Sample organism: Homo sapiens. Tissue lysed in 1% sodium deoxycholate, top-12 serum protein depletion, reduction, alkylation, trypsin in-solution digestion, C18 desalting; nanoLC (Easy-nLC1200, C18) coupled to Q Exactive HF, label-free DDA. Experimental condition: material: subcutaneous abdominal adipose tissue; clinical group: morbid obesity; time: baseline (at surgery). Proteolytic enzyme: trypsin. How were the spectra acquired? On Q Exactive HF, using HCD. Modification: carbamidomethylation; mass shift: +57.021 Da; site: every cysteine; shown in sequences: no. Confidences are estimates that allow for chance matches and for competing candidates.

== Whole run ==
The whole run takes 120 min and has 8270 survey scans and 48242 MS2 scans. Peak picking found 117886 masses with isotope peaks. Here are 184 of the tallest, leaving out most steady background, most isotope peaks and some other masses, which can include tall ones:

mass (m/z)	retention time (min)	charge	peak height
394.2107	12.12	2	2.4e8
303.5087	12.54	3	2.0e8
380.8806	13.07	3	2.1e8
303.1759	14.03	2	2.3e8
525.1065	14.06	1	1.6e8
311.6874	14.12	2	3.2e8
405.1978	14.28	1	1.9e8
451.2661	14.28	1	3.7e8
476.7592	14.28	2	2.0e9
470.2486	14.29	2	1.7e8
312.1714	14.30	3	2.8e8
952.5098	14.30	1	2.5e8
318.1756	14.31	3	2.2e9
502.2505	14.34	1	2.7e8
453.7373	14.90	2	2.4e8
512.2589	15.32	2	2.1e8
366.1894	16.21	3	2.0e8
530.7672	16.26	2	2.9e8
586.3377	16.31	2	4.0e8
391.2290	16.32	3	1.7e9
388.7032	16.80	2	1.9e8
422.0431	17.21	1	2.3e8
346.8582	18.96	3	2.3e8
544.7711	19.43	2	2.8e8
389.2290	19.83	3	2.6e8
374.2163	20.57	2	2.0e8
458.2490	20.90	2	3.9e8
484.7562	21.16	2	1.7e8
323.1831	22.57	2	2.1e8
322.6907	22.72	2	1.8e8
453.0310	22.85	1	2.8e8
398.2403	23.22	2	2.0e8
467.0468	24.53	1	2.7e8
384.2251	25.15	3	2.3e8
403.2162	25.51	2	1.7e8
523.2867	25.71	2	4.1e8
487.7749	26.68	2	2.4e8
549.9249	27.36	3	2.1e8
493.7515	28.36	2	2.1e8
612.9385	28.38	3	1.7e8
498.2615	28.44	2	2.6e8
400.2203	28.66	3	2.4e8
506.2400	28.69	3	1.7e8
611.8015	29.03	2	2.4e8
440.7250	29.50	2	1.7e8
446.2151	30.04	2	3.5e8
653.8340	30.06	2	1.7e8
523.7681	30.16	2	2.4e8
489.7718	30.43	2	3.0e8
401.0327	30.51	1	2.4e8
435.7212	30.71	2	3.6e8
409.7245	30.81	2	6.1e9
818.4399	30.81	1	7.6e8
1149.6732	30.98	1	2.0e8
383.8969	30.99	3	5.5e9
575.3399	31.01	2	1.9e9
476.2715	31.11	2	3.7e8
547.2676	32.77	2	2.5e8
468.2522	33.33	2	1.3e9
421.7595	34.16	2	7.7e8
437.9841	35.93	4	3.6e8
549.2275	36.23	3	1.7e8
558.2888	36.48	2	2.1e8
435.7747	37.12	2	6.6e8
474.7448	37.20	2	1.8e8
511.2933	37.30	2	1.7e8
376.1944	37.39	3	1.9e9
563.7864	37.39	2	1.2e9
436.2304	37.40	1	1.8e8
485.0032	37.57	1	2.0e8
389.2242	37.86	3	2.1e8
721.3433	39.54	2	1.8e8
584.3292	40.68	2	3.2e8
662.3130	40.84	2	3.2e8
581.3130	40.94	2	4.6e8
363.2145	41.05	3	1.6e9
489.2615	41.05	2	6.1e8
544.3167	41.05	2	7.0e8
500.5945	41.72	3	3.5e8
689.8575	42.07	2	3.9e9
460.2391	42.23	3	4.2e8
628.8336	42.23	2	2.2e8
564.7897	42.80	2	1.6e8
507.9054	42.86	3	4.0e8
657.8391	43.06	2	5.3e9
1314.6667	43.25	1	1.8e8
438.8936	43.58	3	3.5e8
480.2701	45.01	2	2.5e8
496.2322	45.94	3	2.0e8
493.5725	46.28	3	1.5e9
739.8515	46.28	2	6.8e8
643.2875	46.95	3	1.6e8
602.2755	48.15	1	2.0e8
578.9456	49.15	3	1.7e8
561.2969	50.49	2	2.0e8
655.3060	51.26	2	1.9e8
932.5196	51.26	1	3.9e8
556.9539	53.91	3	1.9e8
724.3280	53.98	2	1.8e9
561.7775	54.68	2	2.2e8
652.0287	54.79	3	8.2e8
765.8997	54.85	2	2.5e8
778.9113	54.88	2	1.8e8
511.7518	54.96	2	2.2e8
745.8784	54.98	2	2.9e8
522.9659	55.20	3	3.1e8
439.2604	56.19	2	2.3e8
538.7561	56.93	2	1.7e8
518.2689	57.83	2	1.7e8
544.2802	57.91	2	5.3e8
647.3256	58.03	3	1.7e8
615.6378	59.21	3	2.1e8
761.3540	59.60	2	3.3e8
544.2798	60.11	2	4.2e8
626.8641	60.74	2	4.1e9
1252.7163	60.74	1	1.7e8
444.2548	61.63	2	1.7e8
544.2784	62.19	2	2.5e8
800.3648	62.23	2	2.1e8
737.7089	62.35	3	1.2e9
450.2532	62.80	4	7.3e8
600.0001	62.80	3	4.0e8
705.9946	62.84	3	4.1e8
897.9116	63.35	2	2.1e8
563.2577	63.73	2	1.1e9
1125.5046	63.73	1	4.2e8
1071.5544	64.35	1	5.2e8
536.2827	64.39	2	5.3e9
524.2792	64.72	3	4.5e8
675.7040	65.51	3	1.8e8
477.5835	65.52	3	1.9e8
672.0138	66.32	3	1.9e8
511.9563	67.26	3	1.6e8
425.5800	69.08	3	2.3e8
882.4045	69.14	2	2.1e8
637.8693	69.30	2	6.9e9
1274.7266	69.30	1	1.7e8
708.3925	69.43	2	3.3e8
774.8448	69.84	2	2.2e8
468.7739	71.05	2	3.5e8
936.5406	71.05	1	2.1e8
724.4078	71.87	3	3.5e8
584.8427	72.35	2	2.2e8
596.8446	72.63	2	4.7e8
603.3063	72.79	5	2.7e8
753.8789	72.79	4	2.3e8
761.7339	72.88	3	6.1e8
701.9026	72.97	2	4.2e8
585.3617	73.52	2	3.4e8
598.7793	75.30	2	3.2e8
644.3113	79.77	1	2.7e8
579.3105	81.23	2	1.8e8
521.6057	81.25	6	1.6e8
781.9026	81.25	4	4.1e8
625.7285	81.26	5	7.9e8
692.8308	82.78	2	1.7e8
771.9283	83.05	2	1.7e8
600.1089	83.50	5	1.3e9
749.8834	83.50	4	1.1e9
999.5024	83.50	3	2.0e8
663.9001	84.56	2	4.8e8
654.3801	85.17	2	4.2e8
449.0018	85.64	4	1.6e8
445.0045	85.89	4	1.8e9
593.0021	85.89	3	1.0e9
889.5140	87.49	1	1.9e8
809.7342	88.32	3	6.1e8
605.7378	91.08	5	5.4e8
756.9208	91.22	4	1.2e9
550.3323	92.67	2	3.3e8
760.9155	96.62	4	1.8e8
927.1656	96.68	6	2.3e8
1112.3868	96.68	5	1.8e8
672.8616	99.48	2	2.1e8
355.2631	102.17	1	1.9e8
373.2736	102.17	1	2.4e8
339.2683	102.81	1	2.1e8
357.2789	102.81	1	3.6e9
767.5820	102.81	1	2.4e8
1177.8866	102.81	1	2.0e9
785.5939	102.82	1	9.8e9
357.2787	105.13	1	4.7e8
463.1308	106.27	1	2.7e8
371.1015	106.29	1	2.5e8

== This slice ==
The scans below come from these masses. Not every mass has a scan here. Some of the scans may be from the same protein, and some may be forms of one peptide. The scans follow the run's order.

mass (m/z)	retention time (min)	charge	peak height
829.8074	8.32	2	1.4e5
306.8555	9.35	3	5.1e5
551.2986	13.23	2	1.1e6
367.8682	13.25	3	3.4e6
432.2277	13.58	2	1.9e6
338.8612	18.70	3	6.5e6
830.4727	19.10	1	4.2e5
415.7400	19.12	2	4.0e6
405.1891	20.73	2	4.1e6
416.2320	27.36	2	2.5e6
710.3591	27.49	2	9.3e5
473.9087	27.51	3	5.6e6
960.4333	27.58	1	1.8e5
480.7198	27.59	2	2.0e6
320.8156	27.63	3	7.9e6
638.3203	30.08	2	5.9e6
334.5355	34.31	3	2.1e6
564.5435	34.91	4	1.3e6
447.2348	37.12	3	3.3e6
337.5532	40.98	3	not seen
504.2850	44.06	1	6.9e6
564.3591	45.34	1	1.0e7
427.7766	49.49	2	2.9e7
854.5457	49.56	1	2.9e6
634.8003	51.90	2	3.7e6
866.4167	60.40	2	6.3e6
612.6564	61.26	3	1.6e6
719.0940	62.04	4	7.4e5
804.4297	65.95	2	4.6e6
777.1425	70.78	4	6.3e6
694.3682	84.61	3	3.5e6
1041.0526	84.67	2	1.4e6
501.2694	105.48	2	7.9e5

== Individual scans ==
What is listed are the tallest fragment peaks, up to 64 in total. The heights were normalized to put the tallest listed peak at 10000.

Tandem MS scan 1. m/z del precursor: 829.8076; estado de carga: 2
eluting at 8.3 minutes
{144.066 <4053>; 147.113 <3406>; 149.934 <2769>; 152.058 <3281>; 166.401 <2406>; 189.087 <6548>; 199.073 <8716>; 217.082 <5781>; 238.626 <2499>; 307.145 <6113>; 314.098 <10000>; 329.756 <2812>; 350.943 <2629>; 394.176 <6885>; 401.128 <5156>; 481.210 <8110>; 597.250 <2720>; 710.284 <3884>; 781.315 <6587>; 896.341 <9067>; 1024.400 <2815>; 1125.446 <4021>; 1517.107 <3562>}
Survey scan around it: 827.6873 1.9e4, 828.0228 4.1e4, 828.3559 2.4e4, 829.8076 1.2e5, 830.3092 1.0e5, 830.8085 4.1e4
Proposed sequence: DTDSDTQDANDSSCK [0.99]
Protein: Disks large-associated protein 4 (DLGAP4, Q9Y2H0)
Matched peaks: {"y1": 147.113, "a2": 189.087, "b2-18": 199.073, "b2": 217.082, "y2": 307.145, "b3-18": 314.098, "y3": 394.176, "b4-18": 401.128, "y4": 481.210, "y6": 710.284, "y7": 781.315, "y8": 896.341, "y9": 1024.400, "y10": 1125.446}

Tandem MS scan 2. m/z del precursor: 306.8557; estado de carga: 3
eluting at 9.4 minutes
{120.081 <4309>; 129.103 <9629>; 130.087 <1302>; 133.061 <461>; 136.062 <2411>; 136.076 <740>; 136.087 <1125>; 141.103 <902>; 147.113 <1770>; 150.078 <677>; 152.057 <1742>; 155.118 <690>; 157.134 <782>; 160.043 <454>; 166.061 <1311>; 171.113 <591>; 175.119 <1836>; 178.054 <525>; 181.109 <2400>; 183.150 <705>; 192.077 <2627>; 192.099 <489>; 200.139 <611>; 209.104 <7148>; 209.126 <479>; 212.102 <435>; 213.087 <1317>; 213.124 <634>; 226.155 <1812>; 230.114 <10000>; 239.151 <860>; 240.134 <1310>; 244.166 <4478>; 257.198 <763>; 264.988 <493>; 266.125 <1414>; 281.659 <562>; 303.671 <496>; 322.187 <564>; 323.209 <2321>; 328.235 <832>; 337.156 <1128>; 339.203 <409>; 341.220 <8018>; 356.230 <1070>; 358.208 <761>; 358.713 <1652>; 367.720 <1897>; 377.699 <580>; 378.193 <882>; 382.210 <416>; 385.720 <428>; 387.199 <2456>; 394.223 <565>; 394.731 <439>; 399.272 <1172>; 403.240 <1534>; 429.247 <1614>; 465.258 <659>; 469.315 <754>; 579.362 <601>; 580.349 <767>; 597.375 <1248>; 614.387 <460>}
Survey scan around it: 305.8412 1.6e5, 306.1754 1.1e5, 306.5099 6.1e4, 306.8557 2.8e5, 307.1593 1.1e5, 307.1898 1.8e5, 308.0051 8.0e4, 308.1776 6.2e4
Proposed sequence: LAHQKPPK [0.99]
Protein: ATP-dependent 6-phosphofructokinase, liver type (PFKL, P17858)
Matched peaks: {"y1-18": 129.103, "y1-17": 130.087, "y1": 147.113, "a2": 157.134, "y3^2": 171.113, "y2-18": 226.155, "y2": 244.166, "b3": 322.187, "y3-18": 323.209, "y3": 341.220, "y6^2": 367.720, "int HQK": 394.223, "y7^2": 403.240, "int AHQK": 465.258, "y4": 469.315, "y5-17": 580.349, "y5": 597.375}

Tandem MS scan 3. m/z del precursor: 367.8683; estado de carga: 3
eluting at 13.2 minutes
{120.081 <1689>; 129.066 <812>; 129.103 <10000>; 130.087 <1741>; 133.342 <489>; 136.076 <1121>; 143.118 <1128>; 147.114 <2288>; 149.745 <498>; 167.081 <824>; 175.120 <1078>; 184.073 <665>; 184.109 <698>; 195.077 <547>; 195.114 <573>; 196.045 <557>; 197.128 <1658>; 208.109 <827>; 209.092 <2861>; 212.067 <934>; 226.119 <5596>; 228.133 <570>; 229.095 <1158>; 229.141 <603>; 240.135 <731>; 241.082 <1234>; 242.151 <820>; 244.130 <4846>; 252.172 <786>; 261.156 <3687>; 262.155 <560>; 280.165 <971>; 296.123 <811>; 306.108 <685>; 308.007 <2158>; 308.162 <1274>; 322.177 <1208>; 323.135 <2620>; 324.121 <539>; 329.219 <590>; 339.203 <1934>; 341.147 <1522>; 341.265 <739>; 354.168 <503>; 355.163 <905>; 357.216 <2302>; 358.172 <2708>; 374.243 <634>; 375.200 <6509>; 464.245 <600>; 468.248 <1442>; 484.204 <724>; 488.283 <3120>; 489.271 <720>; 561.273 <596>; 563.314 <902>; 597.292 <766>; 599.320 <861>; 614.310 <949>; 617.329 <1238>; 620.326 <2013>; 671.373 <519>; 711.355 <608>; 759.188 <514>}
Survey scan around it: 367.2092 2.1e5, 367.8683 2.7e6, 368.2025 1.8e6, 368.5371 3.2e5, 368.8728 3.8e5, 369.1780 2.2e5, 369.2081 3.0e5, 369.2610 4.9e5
Proposed sequence: DKIQEINNK [0.99]
Protein: Laminin subunit alpha-4 (LAMA4, Q16363)
Matched peaks: {"y1-18": 129.103, "y1-17": 130.087, "y1": 147.114, "b2-18": 226.119, "int IN": 228.133, "int NN": 229.095, "int IQ": 242.151, "b2": 244.130, "y2": 261.156, "a3": 329.219, "b3-18": 339.203, "b3": 357.216, "y3-17": 358.172, "y3": 375.200, "b4-17": 468.248, "y4": 488.283, "b5-17": 597.292, "y5-18": 599.320, "b5": 614.310, "y5": 617.329}

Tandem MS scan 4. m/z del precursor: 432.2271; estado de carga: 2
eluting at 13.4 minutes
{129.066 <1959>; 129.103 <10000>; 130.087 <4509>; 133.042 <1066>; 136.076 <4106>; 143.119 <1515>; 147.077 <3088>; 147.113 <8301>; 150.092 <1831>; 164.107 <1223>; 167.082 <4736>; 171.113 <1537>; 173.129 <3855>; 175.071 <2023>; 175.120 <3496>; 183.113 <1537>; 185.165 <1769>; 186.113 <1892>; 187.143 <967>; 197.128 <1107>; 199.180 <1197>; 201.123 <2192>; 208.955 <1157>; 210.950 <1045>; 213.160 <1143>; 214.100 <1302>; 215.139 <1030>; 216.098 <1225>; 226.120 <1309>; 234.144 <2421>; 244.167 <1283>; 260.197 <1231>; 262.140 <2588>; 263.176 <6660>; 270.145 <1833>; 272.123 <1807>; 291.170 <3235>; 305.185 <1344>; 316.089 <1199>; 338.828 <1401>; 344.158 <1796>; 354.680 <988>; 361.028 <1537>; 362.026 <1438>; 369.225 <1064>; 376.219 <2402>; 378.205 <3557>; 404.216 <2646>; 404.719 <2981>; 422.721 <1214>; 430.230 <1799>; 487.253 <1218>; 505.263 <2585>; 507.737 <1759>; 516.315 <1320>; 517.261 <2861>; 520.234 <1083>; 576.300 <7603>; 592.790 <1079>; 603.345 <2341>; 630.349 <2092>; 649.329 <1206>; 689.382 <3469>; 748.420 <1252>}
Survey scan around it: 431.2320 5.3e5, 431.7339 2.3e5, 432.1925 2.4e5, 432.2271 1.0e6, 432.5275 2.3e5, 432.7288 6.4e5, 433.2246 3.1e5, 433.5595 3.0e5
Proposed sequence: SSLADKDK [0.98]
Protein: Syntabulin (SYBU, Q9NX95)
Matched peaks: {"y1-18": 129.103, "y1-17": 130.087, "a2": 147.077, "y1": 147.113, "b2": 175.071, "y2": 262.140, "b3-18": 270.145, "y4-18": 487.253, "y4": 505.263, "y5": 576.300, "y6": 689.382}

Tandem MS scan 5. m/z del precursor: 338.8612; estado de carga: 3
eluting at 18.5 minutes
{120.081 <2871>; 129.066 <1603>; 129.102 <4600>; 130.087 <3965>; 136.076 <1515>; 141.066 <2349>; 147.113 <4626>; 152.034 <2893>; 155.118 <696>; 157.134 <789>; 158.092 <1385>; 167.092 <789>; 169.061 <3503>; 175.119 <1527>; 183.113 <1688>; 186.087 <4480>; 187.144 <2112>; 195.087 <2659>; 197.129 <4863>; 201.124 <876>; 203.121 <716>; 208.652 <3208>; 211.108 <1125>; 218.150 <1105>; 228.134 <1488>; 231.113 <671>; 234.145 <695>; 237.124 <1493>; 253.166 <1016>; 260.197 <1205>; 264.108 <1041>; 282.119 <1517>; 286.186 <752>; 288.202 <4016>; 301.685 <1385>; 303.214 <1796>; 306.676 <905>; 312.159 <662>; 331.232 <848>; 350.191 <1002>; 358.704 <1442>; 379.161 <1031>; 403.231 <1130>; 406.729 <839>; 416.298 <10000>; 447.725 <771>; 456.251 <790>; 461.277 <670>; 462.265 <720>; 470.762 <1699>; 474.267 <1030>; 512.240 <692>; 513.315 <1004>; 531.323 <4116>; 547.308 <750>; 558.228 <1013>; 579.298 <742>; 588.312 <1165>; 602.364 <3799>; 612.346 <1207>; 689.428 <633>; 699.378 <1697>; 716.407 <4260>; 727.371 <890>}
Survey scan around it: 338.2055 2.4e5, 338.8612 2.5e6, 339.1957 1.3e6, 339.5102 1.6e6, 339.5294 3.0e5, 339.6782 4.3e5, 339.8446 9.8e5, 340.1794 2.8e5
Proposed sequence: no peptide assigned

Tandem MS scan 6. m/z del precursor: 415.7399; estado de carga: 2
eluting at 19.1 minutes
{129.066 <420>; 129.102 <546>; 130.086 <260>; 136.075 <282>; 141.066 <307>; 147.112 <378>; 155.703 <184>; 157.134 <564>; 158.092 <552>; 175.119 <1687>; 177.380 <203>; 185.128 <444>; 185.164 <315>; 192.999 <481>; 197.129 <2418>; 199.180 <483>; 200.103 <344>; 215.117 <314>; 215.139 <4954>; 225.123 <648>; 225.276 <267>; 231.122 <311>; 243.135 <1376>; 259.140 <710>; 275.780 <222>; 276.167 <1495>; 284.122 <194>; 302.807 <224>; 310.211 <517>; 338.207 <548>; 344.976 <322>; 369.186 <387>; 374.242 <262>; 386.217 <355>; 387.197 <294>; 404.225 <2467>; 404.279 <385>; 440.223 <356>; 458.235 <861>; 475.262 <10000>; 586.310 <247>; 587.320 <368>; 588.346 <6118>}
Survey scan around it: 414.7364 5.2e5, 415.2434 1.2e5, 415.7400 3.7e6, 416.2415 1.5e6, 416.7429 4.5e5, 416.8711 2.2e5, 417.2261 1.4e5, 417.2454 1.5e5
Proposed sequence: ELIAQTR [0.99]
Protein: Laminin subunit alpha-4 (LAMA4, Q16363) (or a close relative)
Matched peaks: {"int IA-28": 157.134, "y1-17": 158.092, "y1": 175.119, "int IA": 185.128, "int AQ": 200.103, "a2": 215.139, "b2-18": 225.123, "b2": 243.135, "y2-17": 259.140, "y2": 276.167, "b3-18": 338.207, "y3-18": 386.217, "y3-17": 387.197, "y3": 404.225, "y4-17": 458.235, "y4": 475.262, "y5": 588.346}

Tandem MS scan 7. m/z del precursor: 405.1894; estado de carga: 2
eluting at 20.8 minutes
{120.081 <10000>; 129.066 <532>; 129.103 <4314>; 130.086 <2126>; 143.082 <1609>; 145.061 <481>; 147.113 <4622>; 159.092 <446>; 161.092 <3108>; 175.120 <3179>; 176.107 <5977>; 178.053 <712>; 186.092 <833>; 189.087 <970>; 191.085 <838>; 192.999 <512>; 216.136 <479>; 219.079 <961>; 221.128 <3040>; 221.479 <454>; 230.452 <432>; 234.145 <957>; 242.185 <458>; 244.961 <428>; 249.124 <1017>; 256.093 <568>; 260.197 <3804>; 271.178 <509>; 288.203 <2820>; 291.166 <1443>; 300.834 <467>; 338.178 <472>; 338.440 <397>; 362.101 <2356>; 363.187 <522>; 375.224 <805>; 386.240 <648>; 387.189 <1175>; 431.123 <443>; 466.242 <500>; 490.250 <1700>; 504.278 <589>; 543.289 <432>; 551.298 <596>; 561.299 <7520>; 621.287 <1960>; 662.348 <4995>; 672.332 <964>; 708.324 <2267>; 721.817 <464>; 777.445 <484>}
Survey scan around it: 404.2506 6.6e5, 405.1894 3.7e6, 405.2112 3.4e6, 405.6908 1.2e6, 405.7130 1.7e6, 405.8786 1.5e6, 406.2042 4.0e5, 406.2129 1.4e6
Proposed sequence: TSMDDLK [0.99]
Protein: Laminin subunit alpha-4 (LAMA4, Q16363)
Matched peaks: {"y1-18": 129.103, "y1-17": 130.086, "y1": 147.113, "a2": 161.092, "b2": 189.087, "y2-18": 242.185, "y2": 260.197, "int MDD": 362.101, "y3": 375.224, "y4": 490.250, "y5": 621.287, "y6": 708.324}

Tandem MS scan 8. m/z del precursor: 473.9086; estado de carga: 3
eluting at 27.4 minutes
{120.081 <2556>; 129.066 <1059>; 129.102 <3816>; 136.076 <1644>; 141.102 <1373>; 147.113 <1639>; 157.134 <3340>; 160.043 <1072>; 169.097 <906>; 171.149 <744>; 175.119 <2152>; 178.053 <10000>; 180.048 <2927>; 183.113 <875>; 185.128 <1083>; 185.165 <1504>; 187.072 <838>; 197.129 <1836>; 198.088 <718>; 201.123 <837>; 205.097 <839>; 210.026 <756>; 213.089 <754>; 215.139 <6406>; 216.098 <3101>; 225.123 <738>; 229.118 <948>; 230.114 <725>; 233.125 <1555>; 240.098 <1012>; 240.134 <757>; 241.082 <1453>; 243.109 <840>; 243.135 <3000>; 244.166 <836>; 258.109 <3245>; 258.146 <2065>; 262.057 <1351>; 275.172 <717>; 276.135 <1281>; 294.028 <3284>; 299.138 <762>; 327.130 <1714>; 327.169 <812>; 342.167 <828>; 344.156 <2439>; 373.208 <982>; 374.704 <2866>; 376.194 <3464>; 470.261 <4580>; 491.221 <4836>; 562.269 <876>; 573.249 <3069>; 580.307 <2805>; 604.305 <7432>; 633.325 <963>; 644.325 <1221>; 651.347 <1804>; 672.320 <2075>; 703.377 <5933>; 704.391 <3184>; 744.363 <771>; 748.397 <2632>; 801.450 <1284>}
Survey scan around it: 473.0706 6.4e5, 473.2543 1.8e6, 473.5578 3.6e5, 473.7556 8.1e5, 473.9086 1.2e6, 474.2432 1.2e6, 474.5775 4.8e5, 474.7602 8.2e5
Proposed sequence: ELNLDSSNFPGVK [0.85]
Protein: Adenomatous polyposis coli protein (APC, P25054)
Matched peaks: {"immonium F": 120.081, "y1-18": 129.102, "y1": 147.113, "a2": 215.139, "b2-18": 225.123, "b2": 243.135, "y7^2": 374.704, "b4": 470.261, "a6": 644.325, "b6": 672.320, "y7": 748.397}

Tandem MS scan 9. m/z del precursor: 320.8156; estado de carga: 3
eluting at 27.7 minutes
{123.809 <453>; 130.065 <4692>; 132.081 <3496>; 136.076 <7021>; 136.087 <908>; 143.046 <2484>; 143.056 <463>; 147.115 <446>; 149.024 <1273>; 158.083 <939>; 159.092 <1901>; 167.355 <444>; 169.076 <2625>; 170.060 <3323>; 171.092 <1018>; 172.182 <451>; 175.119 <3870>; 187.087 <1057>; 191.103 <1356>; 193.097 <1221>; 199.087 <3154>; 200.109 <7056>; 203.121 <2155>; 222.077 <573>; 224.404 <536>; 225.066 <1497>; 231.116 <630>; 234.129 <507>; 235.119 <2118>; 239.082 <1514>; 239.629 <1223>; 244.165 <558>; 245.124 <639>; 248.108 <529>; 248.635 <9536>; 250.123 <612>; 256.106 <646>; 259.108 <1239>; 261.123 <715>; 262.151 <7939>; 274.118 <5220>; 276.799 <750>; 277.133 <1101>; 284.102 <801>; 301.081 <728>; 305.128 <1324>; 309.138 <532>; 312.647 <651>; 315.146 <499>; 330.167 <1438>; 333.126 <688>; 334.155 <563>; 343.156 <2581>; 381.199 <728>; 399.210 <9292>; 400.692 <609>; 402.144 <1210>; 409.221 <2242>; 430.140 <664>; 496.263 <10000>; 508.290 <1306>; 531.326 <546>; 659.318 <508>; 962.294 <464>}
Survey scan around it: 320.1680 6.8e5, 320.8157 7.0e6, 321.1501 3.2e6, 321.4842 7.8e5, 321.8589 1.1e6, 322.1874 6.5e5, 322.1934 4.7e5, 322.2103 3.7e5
Proposed sequence: DWYPHSR [0.99]
Protein: Heat shock protein beta-1 (HSPB1, P04792)
Matched peaks: {"immonium Y": 136.076, "immonium W": 159.092, "y1": 175.119, "y3-18^2": 191.103, "y3^2": 200.109, "int PH": 235.119, "y4-18^2": 239.629, "y2-17": 245.124, "y4^2": 248.635, "int YP": 261.123, "y2": 262.151, "a2": 274.118, "b2-18": 284.102, "y5^2": 330.167, "y3-18": 381.199, "y3": 399.210, "y4": 496.263}

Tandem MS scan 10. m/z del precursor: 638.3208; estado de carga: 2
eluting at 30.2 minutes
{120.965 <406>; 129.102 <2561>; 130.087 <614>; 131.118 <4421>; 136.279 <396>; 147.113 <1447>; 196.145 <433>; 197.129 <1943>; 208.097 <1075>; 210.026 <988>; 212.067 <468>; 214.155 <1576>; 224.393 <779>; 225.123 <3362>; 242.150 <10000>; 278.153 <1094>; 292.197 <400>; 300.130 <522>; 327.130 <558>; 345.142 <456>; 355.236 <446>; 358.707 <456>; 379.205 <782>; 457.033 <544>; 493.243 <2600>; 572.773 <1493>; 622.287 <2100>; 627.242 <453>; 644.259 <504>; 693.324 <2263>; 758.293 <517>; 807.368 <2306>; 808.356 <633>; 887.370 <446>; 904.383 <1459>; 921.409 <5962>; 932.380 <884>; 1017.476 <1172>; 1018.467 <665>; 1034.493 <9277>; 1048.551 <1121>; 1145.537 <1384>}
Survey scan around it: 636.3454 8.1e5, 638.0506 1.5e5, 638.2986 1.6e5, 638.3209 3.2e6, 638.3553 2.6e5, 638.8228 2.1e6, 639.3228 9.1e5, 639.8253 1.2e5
Proposed sequence: IQINNAENTMK [0.99]
Protein: Laminin subunit alpha-4 (LAMA4, Q16363)
Matched peaks: {"y1-18": 129.102, "y1-17": 130.087, "y1": 147.113, "a2": 214.155, "b2-17": 225.123, "b2": 242.150, "y2": 278.153, "int NNA": 300.130, "int ENT-18": 327.130, "int ENT": 345.142, "b3": 355.236, "y3": 379.205, "y4": 493.243, "y10-18^2": 572.773, "y5": 622.287, "y6": 693.324, "y7": 807.368, "y8-17": 904.383, "y8": 921.409, "y9-17": 1017.476, "y9": 1034.493}

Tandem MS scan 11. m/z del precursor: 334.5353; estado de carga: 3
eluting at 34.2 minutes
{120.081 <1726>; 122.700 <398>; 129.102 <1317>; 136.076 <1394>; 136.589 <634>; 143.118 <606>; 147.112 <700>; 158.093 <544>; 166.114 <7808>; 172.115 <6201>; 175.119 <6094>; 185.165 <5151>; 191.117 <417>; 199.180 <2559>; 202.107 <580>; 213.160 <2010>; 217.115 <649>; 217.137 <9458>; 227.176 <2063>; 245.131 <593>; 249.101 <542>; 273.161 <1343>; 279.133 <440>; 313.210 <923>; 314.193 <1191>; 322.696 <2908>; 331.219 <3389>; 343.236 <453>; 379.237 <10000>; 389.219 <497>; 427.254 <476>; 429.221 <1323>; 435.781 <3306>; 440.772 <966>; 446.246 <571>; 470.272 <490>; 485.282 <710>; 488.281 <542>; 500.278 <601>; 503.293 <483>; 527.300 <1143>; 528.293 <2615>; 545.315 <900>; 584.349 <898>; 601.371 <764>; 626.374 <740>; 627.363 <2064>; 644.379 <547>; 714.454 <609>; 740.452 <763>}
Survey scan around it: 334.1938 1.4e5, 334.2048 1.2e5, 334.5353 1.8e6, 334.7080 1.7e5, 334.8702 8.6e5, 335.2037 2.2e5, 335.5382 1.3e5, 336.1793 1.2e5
Proposed sequence: MILVVDRR [0.99]
Protein: Laminin subunit alpha-4 (LAMA4, Q16363)
Matched peaks: {"y1-17": 158.093, "y2^2": 166.114, "y1": 175.119, "int LV-28": 185.165, "int IL-28": 199.180, "int LV": 213.160, "a2": 217.137, "int IL": 227.176, "b2": 245.131, "y4^2": 273.161, "y2-18": 313.210, "y2-17": 314.193, "y5^2": 322.696, "y2": 331.219, "y6^2": 379.237, "int LVVD": 427.254, "y3-17": 429.221, "y7^2": 435.781, "y3": 446.246, "int VVDR": 470.272, "y4-18": 527.300, "y4-17": 528.293, "y4": 545.315, "y5-18": 626.374, "y5-17": 627.363, "y5": 644.379}

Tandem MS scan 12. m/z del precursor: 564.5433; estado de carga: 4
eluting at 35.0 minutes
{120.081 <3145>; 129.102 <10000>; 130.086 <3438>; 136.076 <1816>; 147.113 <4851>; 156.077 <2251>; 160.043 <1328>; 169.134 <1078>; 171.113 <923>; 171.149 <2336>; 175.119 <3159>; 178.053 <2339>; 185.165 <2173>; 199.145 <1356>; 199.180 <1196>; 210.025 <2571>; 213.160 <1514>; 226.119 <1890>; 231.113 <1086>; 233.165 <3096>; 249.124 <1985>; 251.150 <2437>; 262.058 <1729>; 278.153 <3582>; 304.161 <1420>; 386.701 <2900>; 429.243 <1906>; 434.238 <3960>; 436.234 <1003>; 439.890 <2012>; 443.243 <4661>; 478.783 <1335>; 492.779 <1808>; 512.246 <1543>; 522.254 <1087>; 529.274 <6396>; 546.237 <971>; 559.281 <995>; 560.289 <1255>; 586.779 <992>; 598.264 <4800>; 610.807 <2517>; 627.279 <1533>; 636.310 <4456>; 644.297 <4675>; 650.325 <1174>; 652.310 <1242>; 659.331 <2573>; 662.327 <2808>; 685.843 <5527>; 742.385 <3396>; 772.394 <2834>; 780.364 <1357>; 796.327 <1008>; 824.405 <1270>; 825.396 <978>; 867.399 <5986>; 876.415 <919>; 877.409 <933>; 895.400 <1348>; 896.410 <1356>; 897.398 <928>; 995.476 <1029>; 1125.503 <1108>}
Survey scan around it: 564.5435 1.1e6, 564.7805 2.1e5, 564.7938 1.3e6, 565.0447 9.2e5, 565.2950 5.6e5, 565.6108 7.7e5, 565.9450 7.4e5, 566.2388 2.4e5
Proposed sequence: unknown

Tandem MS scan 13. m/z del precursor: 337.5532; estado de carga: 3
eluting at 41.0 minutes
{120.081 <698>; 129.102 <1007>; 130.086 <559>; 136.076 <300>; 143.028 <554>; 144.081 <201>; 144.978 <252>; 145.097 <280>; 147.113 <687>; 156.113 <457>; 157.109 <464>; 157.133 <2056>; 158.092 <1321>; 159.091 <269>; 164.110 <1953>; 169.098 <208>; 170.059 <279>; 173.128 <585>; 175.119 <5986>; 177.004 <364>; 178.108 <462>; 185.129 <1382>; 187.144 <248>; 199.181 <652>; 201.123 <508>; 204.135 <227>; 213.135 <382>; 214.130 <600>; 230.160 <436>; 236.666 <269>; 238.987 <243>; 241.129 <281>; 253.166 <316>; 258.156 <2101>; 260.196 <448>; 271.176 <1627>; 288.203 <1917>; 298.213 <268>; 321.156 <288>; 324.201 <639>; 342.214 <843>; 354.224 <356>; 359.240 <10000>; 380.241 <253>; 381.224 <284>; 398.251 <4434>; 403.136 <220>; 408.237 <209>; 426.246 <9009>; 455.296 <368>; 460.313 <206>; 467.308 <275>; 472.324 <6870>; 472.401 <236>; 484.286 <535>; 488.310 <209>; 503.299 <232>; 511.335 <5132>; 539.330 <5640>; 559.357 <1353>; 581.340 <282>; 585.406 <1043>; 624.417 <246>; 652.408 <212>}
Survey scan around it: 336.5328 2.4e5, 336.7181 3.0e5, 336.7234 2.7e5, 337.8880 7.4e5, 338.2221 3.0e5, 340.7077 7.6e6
Proposed sequence: RTPALIALR [0.99]
Protein: Aldo-keto reductase family 1 member C1 (AKR1C1, Q04828) (or a close relative)
Matched peaks: {"y1-18": 157.109, "int AL-28": 157.133, "y1-17": 158.092, "int PA": 169.098, "y1": 175.119, "b3^2": 178.108, "int AL": 185.129, "a2": 230.160, "y4^2": 236.666, "b2-17": 241.129, "b2": 258.156, "y2-17": 271.176, "y2": 288.203, "int ALI": 298.213, "y3-17": 342.214, "y3": 359.240, "a4": 398.251, "b4-18": 408.237, "b4": 426.246, "y4-17": 455.296, "y4": 472.324, "a5": 511.335, "b5": 539.330, "y5": 585.406, "a6": 624.417, "b6": 652.408}

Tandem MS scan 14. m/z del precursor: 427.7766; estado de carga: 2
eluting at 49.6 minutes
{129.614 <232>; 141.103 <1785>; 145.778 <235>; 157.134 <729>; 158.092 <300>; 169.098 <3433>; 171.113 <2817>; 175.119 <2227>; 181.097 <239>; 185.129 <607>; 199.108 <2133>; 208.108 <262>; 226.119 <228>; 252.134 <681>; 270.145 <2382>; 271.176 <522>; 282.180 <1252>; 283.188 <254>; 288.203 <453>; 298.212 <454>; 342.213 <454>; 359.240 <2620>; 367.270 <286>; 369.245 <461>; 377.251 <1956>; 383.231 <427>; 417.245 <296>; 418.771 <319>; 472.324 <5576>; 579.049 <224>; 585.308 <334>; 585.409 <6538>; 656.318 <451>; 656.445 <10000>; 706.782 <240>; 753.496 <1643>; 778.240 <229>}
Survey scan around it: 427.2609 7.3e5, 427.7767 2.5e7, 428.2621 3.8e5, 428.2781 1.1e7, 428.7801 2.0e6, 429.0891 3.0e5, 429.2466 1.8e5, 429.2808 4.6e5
Compared with scan 13, this peptide measures about 156.10 Da lighter. The peaks in common include scan 13's y1, y2, y3, y4 and y5. Moved by the same mass: that scan's b4 to 270.145 (b3 here), b5 to 383.231 (b4 here).
Proposed sequence: TPALIALR [0.99]
Protein: Aldo-keto reductase family 1 member C1 (AKR1C1, Q04828) (or a close relative)
Matched peaks: {"int PA-28": 141.103, "int AL-28": 157.134, "y1-17": 158.092, "int PA": 169.098, "a2": 171.113, "y1": 175.119, "b2-18": 181.097, "int AL": 185.129, "b2": 199.108, "b3-18": 252.134, "b3": 270.145, "y2-17": 271.176, "int PAL": 282.180, "y2": 288.203, "int ALI": 298.212, "y3-17": 342.213, "y3": 359.240, "y7^2": 377.251, "b4": 383.231, "prec-18^2": 418.771, "y4": 472.324, "y5": 585.409, "y6": 656.445, "y7": 753.496}

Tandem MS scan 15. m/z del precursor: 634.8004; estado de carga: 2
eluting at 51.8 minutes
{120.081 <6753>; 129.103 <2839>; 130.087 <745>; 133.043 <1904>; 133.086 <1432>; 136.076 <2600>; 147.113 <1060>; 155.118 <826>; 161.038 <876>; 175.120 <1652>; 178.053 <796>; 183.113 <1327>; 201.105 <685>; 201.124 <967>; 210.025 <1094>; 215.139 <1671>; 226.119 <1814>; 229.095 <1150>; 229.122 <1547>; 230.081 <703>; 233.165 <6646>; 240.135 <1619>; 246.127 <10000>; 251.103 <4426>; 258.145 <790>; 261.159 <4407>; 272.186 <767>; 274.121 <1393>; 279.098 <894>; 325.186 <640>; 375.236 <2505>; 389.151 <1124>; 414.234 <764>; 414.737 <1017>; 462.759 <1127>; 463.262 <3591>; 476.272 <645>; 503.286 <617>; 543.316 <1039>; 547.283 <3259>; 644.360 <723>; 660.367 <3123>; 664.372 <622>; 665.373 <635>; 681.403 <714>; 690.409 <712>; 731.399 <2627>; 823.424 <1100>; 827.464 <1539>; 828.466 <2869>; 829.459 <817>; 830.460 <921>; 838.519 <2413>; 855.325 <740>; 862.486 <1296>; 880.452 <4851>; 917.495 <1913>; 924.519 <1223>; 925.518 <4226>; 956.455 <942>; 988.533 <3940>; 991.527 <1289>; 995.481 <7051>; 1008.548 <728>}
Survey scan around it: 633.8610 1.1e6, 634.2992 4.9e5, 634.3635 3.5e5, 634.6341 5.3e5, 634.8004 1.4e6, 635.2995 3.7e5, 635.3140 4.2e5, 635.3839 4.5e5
Proposed sequence: CLDGYIGDSIR [0.99]
Protein: Laminin subunit alpha-4 (LAMA4, Q16363)
Matched peaks: {"a1": 133.043, "immonium Y": 136.076, "y1": 175.120, "a2": 246.127, "b2": 274.121, "y3": 375.236, "b3": 389.151, "y5": 547.283, "y6": 660.367, "y7": 823.424, "y8": 880.452, "y9": 995.481}

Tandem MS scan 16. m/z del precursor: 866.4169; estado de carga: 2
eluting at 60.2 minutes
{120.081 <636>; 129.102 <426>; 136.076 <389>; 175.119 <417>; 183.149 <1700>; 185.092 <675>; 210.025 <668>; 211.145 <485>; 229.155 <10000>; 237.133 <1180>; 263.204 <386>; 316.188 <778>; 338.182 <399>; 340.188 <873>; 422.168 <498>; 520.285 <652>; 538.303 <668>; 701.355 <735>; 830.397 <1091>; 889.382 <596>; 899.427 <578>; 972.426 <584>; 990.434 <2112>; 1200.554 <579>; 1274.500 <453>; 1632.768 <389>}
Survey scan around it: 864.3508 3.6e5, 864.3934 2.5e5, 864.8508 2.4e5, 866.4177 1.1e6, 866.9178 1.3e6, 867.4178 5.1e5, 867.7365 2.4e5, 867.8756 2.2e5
Proposed sequence: VHTSLYECPIESSPL [0.99]
Protein: Laminin subunit alpha-4 (LAMA4, Q16363)
Matched peaks: {"immonium Y": 136.076, "int SP": 185.092, "y2-18": 211.145, "y2": 229.155, "b2": 237.133, "y3": 316.188, "b3": 338.182, "int PIE": 340.188, "b5-18": 520.285, "b5": 538.303, "b6": 701.355, "b7": 830.397, "b8-18": 972.426, "b8": 990.434, "b10": 1200.554, "y14": 1632.768}

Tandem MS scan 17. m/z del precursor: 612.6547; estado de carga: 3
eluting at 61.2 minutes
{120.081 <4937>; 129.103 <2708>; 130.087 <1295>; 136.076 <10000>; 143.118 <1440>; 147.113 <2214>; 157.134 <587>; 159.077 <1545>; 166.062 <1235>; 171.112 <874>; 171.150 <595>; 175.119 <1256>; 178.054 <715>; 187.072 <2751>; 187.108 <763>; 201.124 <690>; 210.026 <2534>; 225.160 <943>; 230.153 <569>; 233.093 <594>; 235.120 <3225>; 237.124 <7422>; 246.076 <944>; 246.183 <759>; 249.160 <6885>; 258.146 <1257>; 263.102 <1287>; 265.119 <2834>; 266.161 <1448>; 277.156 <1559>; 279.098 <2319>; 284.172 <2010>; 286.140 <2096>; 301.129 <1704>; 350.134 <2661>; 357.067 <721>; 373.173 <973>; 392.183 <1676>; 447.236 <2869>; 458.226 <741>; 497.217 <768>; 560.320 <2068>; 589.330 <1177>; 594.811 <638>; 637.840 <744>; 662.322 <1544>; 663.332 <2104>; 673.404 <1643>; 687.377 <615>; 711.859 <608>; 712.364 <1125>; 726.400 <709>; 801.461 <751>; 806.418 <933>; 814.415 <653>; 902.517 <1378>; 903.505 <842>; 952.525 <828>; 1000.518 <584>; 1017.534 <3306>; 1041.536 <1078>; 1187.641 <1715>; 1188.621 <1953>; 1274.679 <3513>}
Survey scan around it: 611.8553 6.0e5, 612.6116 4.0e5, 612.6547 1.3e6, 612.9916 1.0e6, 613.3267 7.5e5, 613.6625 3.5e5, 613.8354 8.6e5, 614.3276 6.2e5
Proposed sequence: IYDAVSGIDTQIIYHK [0.99]
Protein: Laminin subunit alpha-4 (LAMA4, Q16363)
Matched peaks: {"y1-18": 129.103, "y1-17": 130.087, "immonium Y": 136.076, "y1": 147.113, "a2": 249.160, "int AVS": 258.146, "y2-18": 266.161, "b2": 277.156, "y2": 284.172, "int DAV": 286.140, "int YDA": 350.134, "int DAVS": 373.173, "b3": 392.183, "y3": 447.236, "int IDTQ": 458.226, "y4": 560.320, "y11^2": 637.840, "y5": 673.404, "y12^2": 687.377, "y6": 801.461, "y7": 902.517, "y8-17": 1000.518, "y8": 1017.534, "y10": 1187.641, "y11": 1274.679}

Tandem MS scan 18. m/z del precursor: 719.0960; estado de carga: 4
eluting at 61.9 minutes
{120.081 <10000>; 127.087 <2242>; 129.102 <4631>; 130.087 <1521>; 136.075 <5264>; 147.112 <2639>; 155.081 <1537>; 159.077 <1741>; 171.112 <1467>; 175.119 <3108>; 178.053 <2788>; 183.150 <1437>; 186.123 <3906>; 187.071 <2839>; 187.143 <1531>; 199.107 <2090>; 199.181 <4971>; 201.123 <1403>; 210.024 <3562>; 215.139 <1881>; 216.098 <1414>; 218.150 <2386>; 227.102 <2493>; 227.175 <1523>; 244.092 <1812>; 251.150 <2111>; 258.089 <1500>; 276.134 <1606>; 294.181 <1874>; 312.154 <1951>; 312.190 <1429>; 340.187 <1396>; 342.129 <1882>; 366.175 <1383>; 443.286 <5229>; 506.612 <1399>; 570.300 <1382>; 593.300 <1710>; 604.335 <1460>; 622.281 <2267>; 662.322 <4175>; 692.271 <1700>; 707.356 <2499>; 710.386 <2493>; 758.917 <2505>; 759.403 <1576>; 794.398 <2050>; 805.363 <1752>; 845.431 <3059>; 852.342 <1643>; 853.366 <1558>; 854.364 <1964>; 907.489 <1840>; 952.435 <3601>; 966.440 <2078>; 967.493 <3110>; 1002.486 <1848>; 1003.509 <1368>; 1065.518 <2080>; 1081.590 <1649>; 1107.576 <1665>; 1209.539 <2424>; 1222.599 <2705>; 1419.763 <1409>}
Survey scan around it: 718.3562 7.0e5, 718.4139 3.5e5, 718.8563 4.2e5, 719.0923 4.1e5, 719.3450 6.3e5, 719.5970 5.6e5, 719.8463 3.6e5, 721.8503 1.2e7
Proposed sequence: IGEEQSPEDAEDGPPELLFIHGGHTAK [0.90]
Protein: Histone-binding protein RBBP4 (RBBP4, Q09028)
Matched peaks: {"immonium F": 120.081, "y1-18": 129.102, "y1-17": 130.087, "y1": 147.112, "b2": 171.112, "y2-17": 201.123, "y2": 218.150, "int PEL": 340.187, "int PED": 342.129, "y6": 570.300, "y7": 707.356, "y13^2": 710.386, "y14^2": 758.917, "b8-17": 853.366, "y9": 967.493, "y19^2": 1002.486, "b23^2": 1209.539, "y13": 1419.763}

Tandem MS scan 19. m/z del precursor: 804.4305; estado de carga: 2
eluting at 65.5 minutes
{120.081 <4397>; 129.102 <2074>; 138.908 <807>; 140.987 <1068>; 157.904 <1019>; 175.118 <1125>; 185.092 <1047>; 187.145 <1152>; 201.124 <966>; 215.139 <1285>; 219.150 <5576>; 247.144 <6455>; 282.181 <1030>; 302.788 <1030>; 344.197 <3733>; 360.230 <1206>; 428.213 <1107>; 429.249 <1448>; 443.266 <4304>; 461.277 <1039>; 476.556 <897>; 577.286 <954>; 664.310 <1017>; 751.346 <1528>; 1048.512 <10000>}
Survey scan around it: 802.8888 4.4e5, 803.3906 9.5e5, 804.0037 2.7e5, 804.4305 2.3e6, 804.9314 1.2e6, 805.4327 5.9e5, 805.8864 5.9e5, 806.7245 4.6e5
Proposed sequence: VFLTVPSLSSTAEEK [0.99]
Protein: Laminin subunit alpha-4 (LAMA4, Q16363)
Matched peaks: {"immonium F": 120.081, "y1-18": 129.102, "int PS": 185.092, "int LT-28": 187.145, "int TV": 201.124, "int LT": 215.139, "a2": 219.150, "b2": 247.144, "b3": 360.230, "b4-18": 443.266, "b4": 461.277, "y5": 577.286, "y6": 664.310, "y7": 751.346, "y10": 1048.512}

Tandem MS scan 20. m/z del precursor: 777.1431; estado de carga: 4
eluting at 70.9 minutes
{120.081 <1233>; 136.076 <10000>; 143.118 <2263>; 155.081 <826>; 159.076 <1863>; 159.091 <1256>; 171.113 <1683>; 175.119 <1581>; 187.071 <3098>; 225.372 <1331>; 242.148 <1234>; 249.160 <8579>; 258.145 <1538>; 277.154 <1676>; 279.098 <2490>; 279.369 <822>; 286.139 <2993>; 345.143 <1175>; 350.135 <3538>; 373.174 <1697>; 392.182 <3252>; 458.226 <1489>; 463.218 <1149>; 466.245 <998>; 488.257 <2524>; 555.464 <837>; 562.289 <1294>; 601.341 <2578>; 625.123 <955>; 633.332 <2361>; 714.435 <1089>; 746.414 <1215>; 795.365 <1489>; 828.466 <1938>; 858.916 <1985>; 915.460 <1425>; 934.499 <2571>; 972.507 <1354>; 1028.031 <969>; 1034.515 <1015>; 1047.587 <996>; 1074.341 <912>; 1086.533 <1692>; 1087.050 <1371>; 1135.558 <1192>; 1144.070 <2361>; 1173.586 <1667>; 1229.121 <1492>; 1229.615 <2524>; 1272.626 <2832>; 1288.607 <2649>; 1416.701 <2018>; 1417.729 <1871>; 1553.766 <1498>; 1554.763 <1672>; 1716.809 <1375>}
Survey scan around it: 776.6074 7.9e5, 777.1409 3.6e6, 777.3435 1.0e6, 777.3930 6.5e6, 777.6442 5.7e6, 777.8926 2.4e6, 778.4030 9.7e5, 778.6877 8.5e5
Relative to scan 17, the neutral mass is about 1269.60 Da heavier. Shared peaks include scan 17's b2 and b3. Moved by the same mass, divided by the ion's charge: scan 17's y1 to 1416.701 (y12 here), y2 to 1553.766 (y13 here), y11^2 to 1272.626 (y22^2 here).
Proposed sequence: IYDAVSGIDTQIIYHKDESENLLNQAR [0.99]
Protein: Laminin subunit alpha-4 (LAMA4, Q16363)
Matched peaks: {"immonium Y": 136.076, "int AV-28": 143.118, "int DA-28": 159.076, "int AV": 171.113, "y1": 175.119, "int DA": 187.071, "int QI": 242.148, "a2": 249.160, "int AVS": 258.145, "b2": 277.154, "int YD": 279.098, "int DAV": 286.139, "int DTQ": 345.143, "int YDA": 350.135, "int KDE": 373.174, "b3": 392.182, "int IDTQ": 458.226, "b4": 463.218, "y4": 488.257, "b5": 562.289, "y5": 601.341, "y7": 828.466, "y14^2": 858.916, "y15^2": 915.460, "y19-17^2": 1135.558, "y19^2": 1144.070, "y10": 1173.586, "y21^2": 1229.121, "y21^2+i": 1229.615, "y22^2": 1272.626, "y11": 1288.607, "y12": 1416.701, "y13": 1553.766, "y13+i": 1554.763}

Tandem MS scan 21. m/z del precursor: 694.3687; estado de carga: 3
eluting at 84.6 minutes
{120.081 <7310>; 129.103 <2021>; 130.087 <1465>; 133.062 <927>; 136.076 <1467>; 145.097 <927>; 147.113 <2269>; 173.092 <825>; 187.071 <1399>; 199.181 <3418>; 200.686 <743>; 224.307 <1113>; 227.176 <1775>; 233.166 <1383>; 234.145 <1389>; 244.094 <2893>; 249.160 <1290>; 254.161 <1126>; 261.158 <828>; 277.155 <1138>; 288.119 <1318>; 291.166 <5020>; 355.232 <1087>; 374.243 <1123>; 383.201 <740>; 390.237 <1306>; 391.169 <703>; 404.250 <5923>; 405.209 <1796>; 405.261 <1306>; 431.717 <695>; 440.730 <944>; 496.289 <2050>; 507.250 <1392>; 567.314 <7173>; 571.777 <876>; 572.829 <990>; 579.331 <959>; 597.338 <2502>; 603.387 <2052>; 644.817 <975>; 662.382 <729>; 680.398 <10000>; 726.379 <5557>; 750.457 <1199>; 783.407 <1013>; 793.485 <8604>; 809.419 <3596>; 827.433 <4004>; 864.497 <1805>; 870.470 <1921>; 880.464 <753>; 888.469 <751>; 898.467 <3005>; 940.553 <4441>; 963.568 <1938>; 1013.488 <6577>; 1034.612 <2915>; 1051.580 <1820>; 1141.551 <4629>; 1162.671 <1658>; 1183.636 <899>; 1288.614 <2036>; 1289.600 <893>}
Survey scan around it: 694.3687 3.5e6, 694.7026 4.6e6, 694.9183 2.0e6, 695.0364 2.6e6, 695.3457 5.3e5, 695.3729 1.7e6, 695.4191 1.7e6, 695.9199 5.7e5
Proposed sequence: RPELTETADQFILYLGSK [0.99]
Protein: Laminin subunit alpha-4 (LAMA4, Q16363)
Matched peaks: {"immonium F": 120.081, "y1-18": 129.103, "y1-17": 130.087, "immonium Y": 136.076, "int TA-28": 145.097, "y1": 147.113, "int TA": 173.092, "int AD": 187.071, "int IL-28": 199.181, "int IL": 227.176, "int FI-28": 233.166, "y2": 234.145, "int DQ": 244.094, "int LY-28": 249.160, "b2": 254.161, "int FI": 261.158, "int LY": 277.155, "int TAD": 288.119, "y3": 291.166, "int FIL": 374.243, "b3": 383.201, "int ILY": 390.237, "y4": 404.250, "b7-18^2": 405.209, "b8-18^2": 440.730, "b4": 496.289, "b9^2": 507.250, "y5": 567.314, "b5-18": 579.331, "b5": 597.338, "b11^2": 644.817, "y6-18": 662.382, "y6": 680.398, "b6": 726.379, "y7": 793.485, "b7-18": 809.419, "b7": 827.433, "a8": 870.470, "b8-18": 880.464, "b8": 898.467, "y8": 940.553, "b9": 1013.488, "y9-17": 1051.580, "b10": 1141.551, "y10": 1183.636, "b11": 1288.614}

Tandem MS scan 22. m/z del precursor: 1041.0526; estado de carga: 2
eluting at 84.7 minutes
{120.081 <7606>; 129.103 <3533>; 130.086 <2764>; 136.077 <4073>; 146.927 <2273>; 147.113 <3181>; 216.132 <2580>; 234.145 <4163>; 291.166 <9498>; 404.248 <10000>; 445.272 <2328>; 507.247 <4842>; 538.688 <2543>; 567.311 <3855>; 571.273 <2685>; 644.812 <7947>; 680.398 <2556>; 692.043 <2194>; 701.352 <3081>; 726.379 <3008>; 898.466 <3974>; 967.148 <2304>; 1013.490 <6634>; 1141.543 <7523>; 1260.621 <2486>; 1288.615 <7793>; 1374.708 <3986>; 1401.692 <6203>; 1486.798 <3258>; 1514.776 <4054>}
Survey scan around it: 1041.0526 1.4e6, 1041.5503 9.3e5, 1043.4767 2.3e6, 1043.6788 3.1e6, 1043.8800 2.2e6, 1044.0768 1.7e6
Same neutral mass as scan 21, in a different charge state and at about the same time. The peaks in common include scan 21's b11, b11^2, y1, y2, y3, y4, y5 and y6.
Proposed sequence: RPELTETADQFILYLGSK [0.99]
Protein: Laminin subunit alpha-4 (LAMA4, Q16363)
Matched peaks: {"immonium F": 120.081, "y1-18": 129.103, "y1-17": 130.086, "immonium Y": 136.077, "y1": 147.113, "y2-18": 216.132, "y2": 234.145, "y3": 291.166, "y4": 404.248, "b9^2": 507.247, "y5": 567.311, "b10^2": 571.273, "b11^2": 644.812, "y6": 680.398, "b12^2": 701.352, "b6": 726.379, "b8": 898.466, "b9": 1013.490, "b10": 1141.543, "a11": 1260.621, "b11": 1288.615, "b12": 1401.692, "b13": 1514.776}

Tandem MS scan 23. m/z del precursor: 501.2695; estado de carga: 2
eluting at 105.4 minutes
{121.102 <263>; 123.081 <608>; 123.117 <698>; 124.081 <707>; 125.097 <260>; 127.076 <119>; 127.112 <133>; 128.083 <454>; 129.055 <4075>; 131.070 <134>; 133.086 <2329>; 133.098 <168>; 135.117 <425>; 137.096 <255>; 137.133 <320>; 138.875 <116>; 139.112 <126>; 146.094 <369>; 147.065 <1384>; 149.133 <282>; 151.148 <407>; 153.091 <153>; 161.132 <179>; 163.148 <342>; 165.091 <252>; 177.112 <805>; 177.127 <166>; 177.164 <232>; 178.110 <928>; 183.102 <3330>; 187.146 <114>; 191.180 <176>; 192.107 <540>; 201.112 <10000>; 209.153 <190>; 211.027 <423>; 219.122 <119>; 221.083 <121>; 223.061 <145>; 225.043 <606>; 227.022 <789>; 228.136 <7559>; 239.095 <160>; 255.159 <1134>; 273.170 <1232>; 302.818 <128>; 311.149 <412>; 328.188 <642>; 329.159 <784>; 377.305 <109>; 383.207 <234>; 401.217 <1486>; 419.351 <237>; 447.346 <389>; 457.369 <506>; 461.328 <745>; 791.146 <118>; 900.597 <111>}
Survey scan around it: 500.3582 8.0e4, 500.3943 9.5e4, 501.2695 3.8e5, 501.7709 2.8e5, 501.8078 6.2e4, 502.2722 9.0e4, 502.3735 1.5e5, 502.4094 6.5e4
Proposed sequence: unassigned

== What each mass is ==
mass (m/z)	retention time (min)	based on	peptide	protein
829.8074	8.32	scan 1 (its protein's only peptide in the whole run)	DTDSDTQDANDSSCK	DLGAP4 (rests on one peptide)
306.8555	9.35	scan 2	LAHQKPPK	PFKL
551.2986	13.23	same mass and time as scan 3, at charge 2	DKIQEINNK	LAMA4
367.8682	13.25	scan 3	DKIQEINNK	LAMA4
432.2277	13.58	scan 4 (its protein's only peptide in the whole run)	SSLADKDK	SYBU (rests on one peptide)
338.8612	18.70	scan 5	not assigned	-
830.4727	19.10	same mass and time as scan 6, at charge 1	ELIAQTR	LAMA4 (or a close relative)
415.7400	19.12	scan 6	ELIAQTR	LAMA4 (or a close relative)
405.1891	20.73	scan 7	TSMDDLK	LAMA4
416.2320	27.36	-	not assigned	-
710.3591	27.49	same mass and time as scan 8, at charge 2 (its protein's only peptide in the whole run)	ELNLDSSNFPGVK	APC (rests on one peptide)
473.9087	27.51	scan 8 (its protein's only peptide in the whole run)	ELNLDSSNFPGVK	APC (rests on one peptide)
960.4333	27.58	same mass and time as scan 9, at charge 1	DWYPHSR	HSPB1
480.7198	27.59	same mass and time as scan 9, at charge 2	DWYPHSR	HSPB1
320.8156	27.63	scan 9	DWYPHSR	HSPB1
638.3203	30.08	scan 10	IQINNAENTMK	LAMA4
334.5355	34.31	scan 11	MILVVDRR	LAMA4
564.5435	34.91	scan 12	not assigned	-
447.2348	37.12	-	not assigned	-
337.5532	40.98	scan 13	RTPALIALR	AKR1C1 (or a close relative)
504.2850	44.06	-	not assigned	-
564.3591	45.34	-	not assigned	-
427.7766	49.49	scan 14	TPALIALR	AKR1C1 (or a close relative)
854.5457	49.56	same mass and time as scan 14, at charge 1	TPALIALR	AKR1C1 (or a close relative)
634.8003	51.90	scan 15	CLDGYIGDSIR	LAMA4
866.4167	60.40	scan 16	VHTSLYECPIESSPL	LAMA4
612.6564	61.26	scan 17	IYDAVSGIDTQIIYHK	LAMA4
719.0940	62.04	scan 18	IGEEQSPEDAEDGPPELLFIHGGHTAK	RBBP4
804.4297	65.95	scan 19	VFLTVPSLSSTAEEK	LAMA4
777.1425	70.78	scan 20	IYDAVSGIDTQIIYHKDESENLLNQAR	LAMA4
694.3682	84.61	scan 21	RPELTETADQFILYLGSK	LAMA4
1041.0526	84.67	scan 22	RPELTETADQFILYLGSK	LAMA4
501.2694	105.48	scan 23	not assigned	-

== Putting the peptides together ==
- Scans 3, 6, 7, 10, 11, 15, 16, 17, 19, 20, 21 and 22: 11 peptides of Laminin subunit alpha-4 (LAMA4, Q16363). These scans cover residues 113-123, 337-347, 393-401, 651-677, 820-826, 850-856, 871-888, 945-959, 1149-1156 and 1395-1409 of its 1823 residues. 1 of the peptides could also come from a close relative.
- Scans 13 and 14: 2 peptides of Aldo-keto reductase family 1 member C1 (AKR1C1, Q04828). These scans cover residues 250-258 of its 323 residues. Each could also come from a close relative.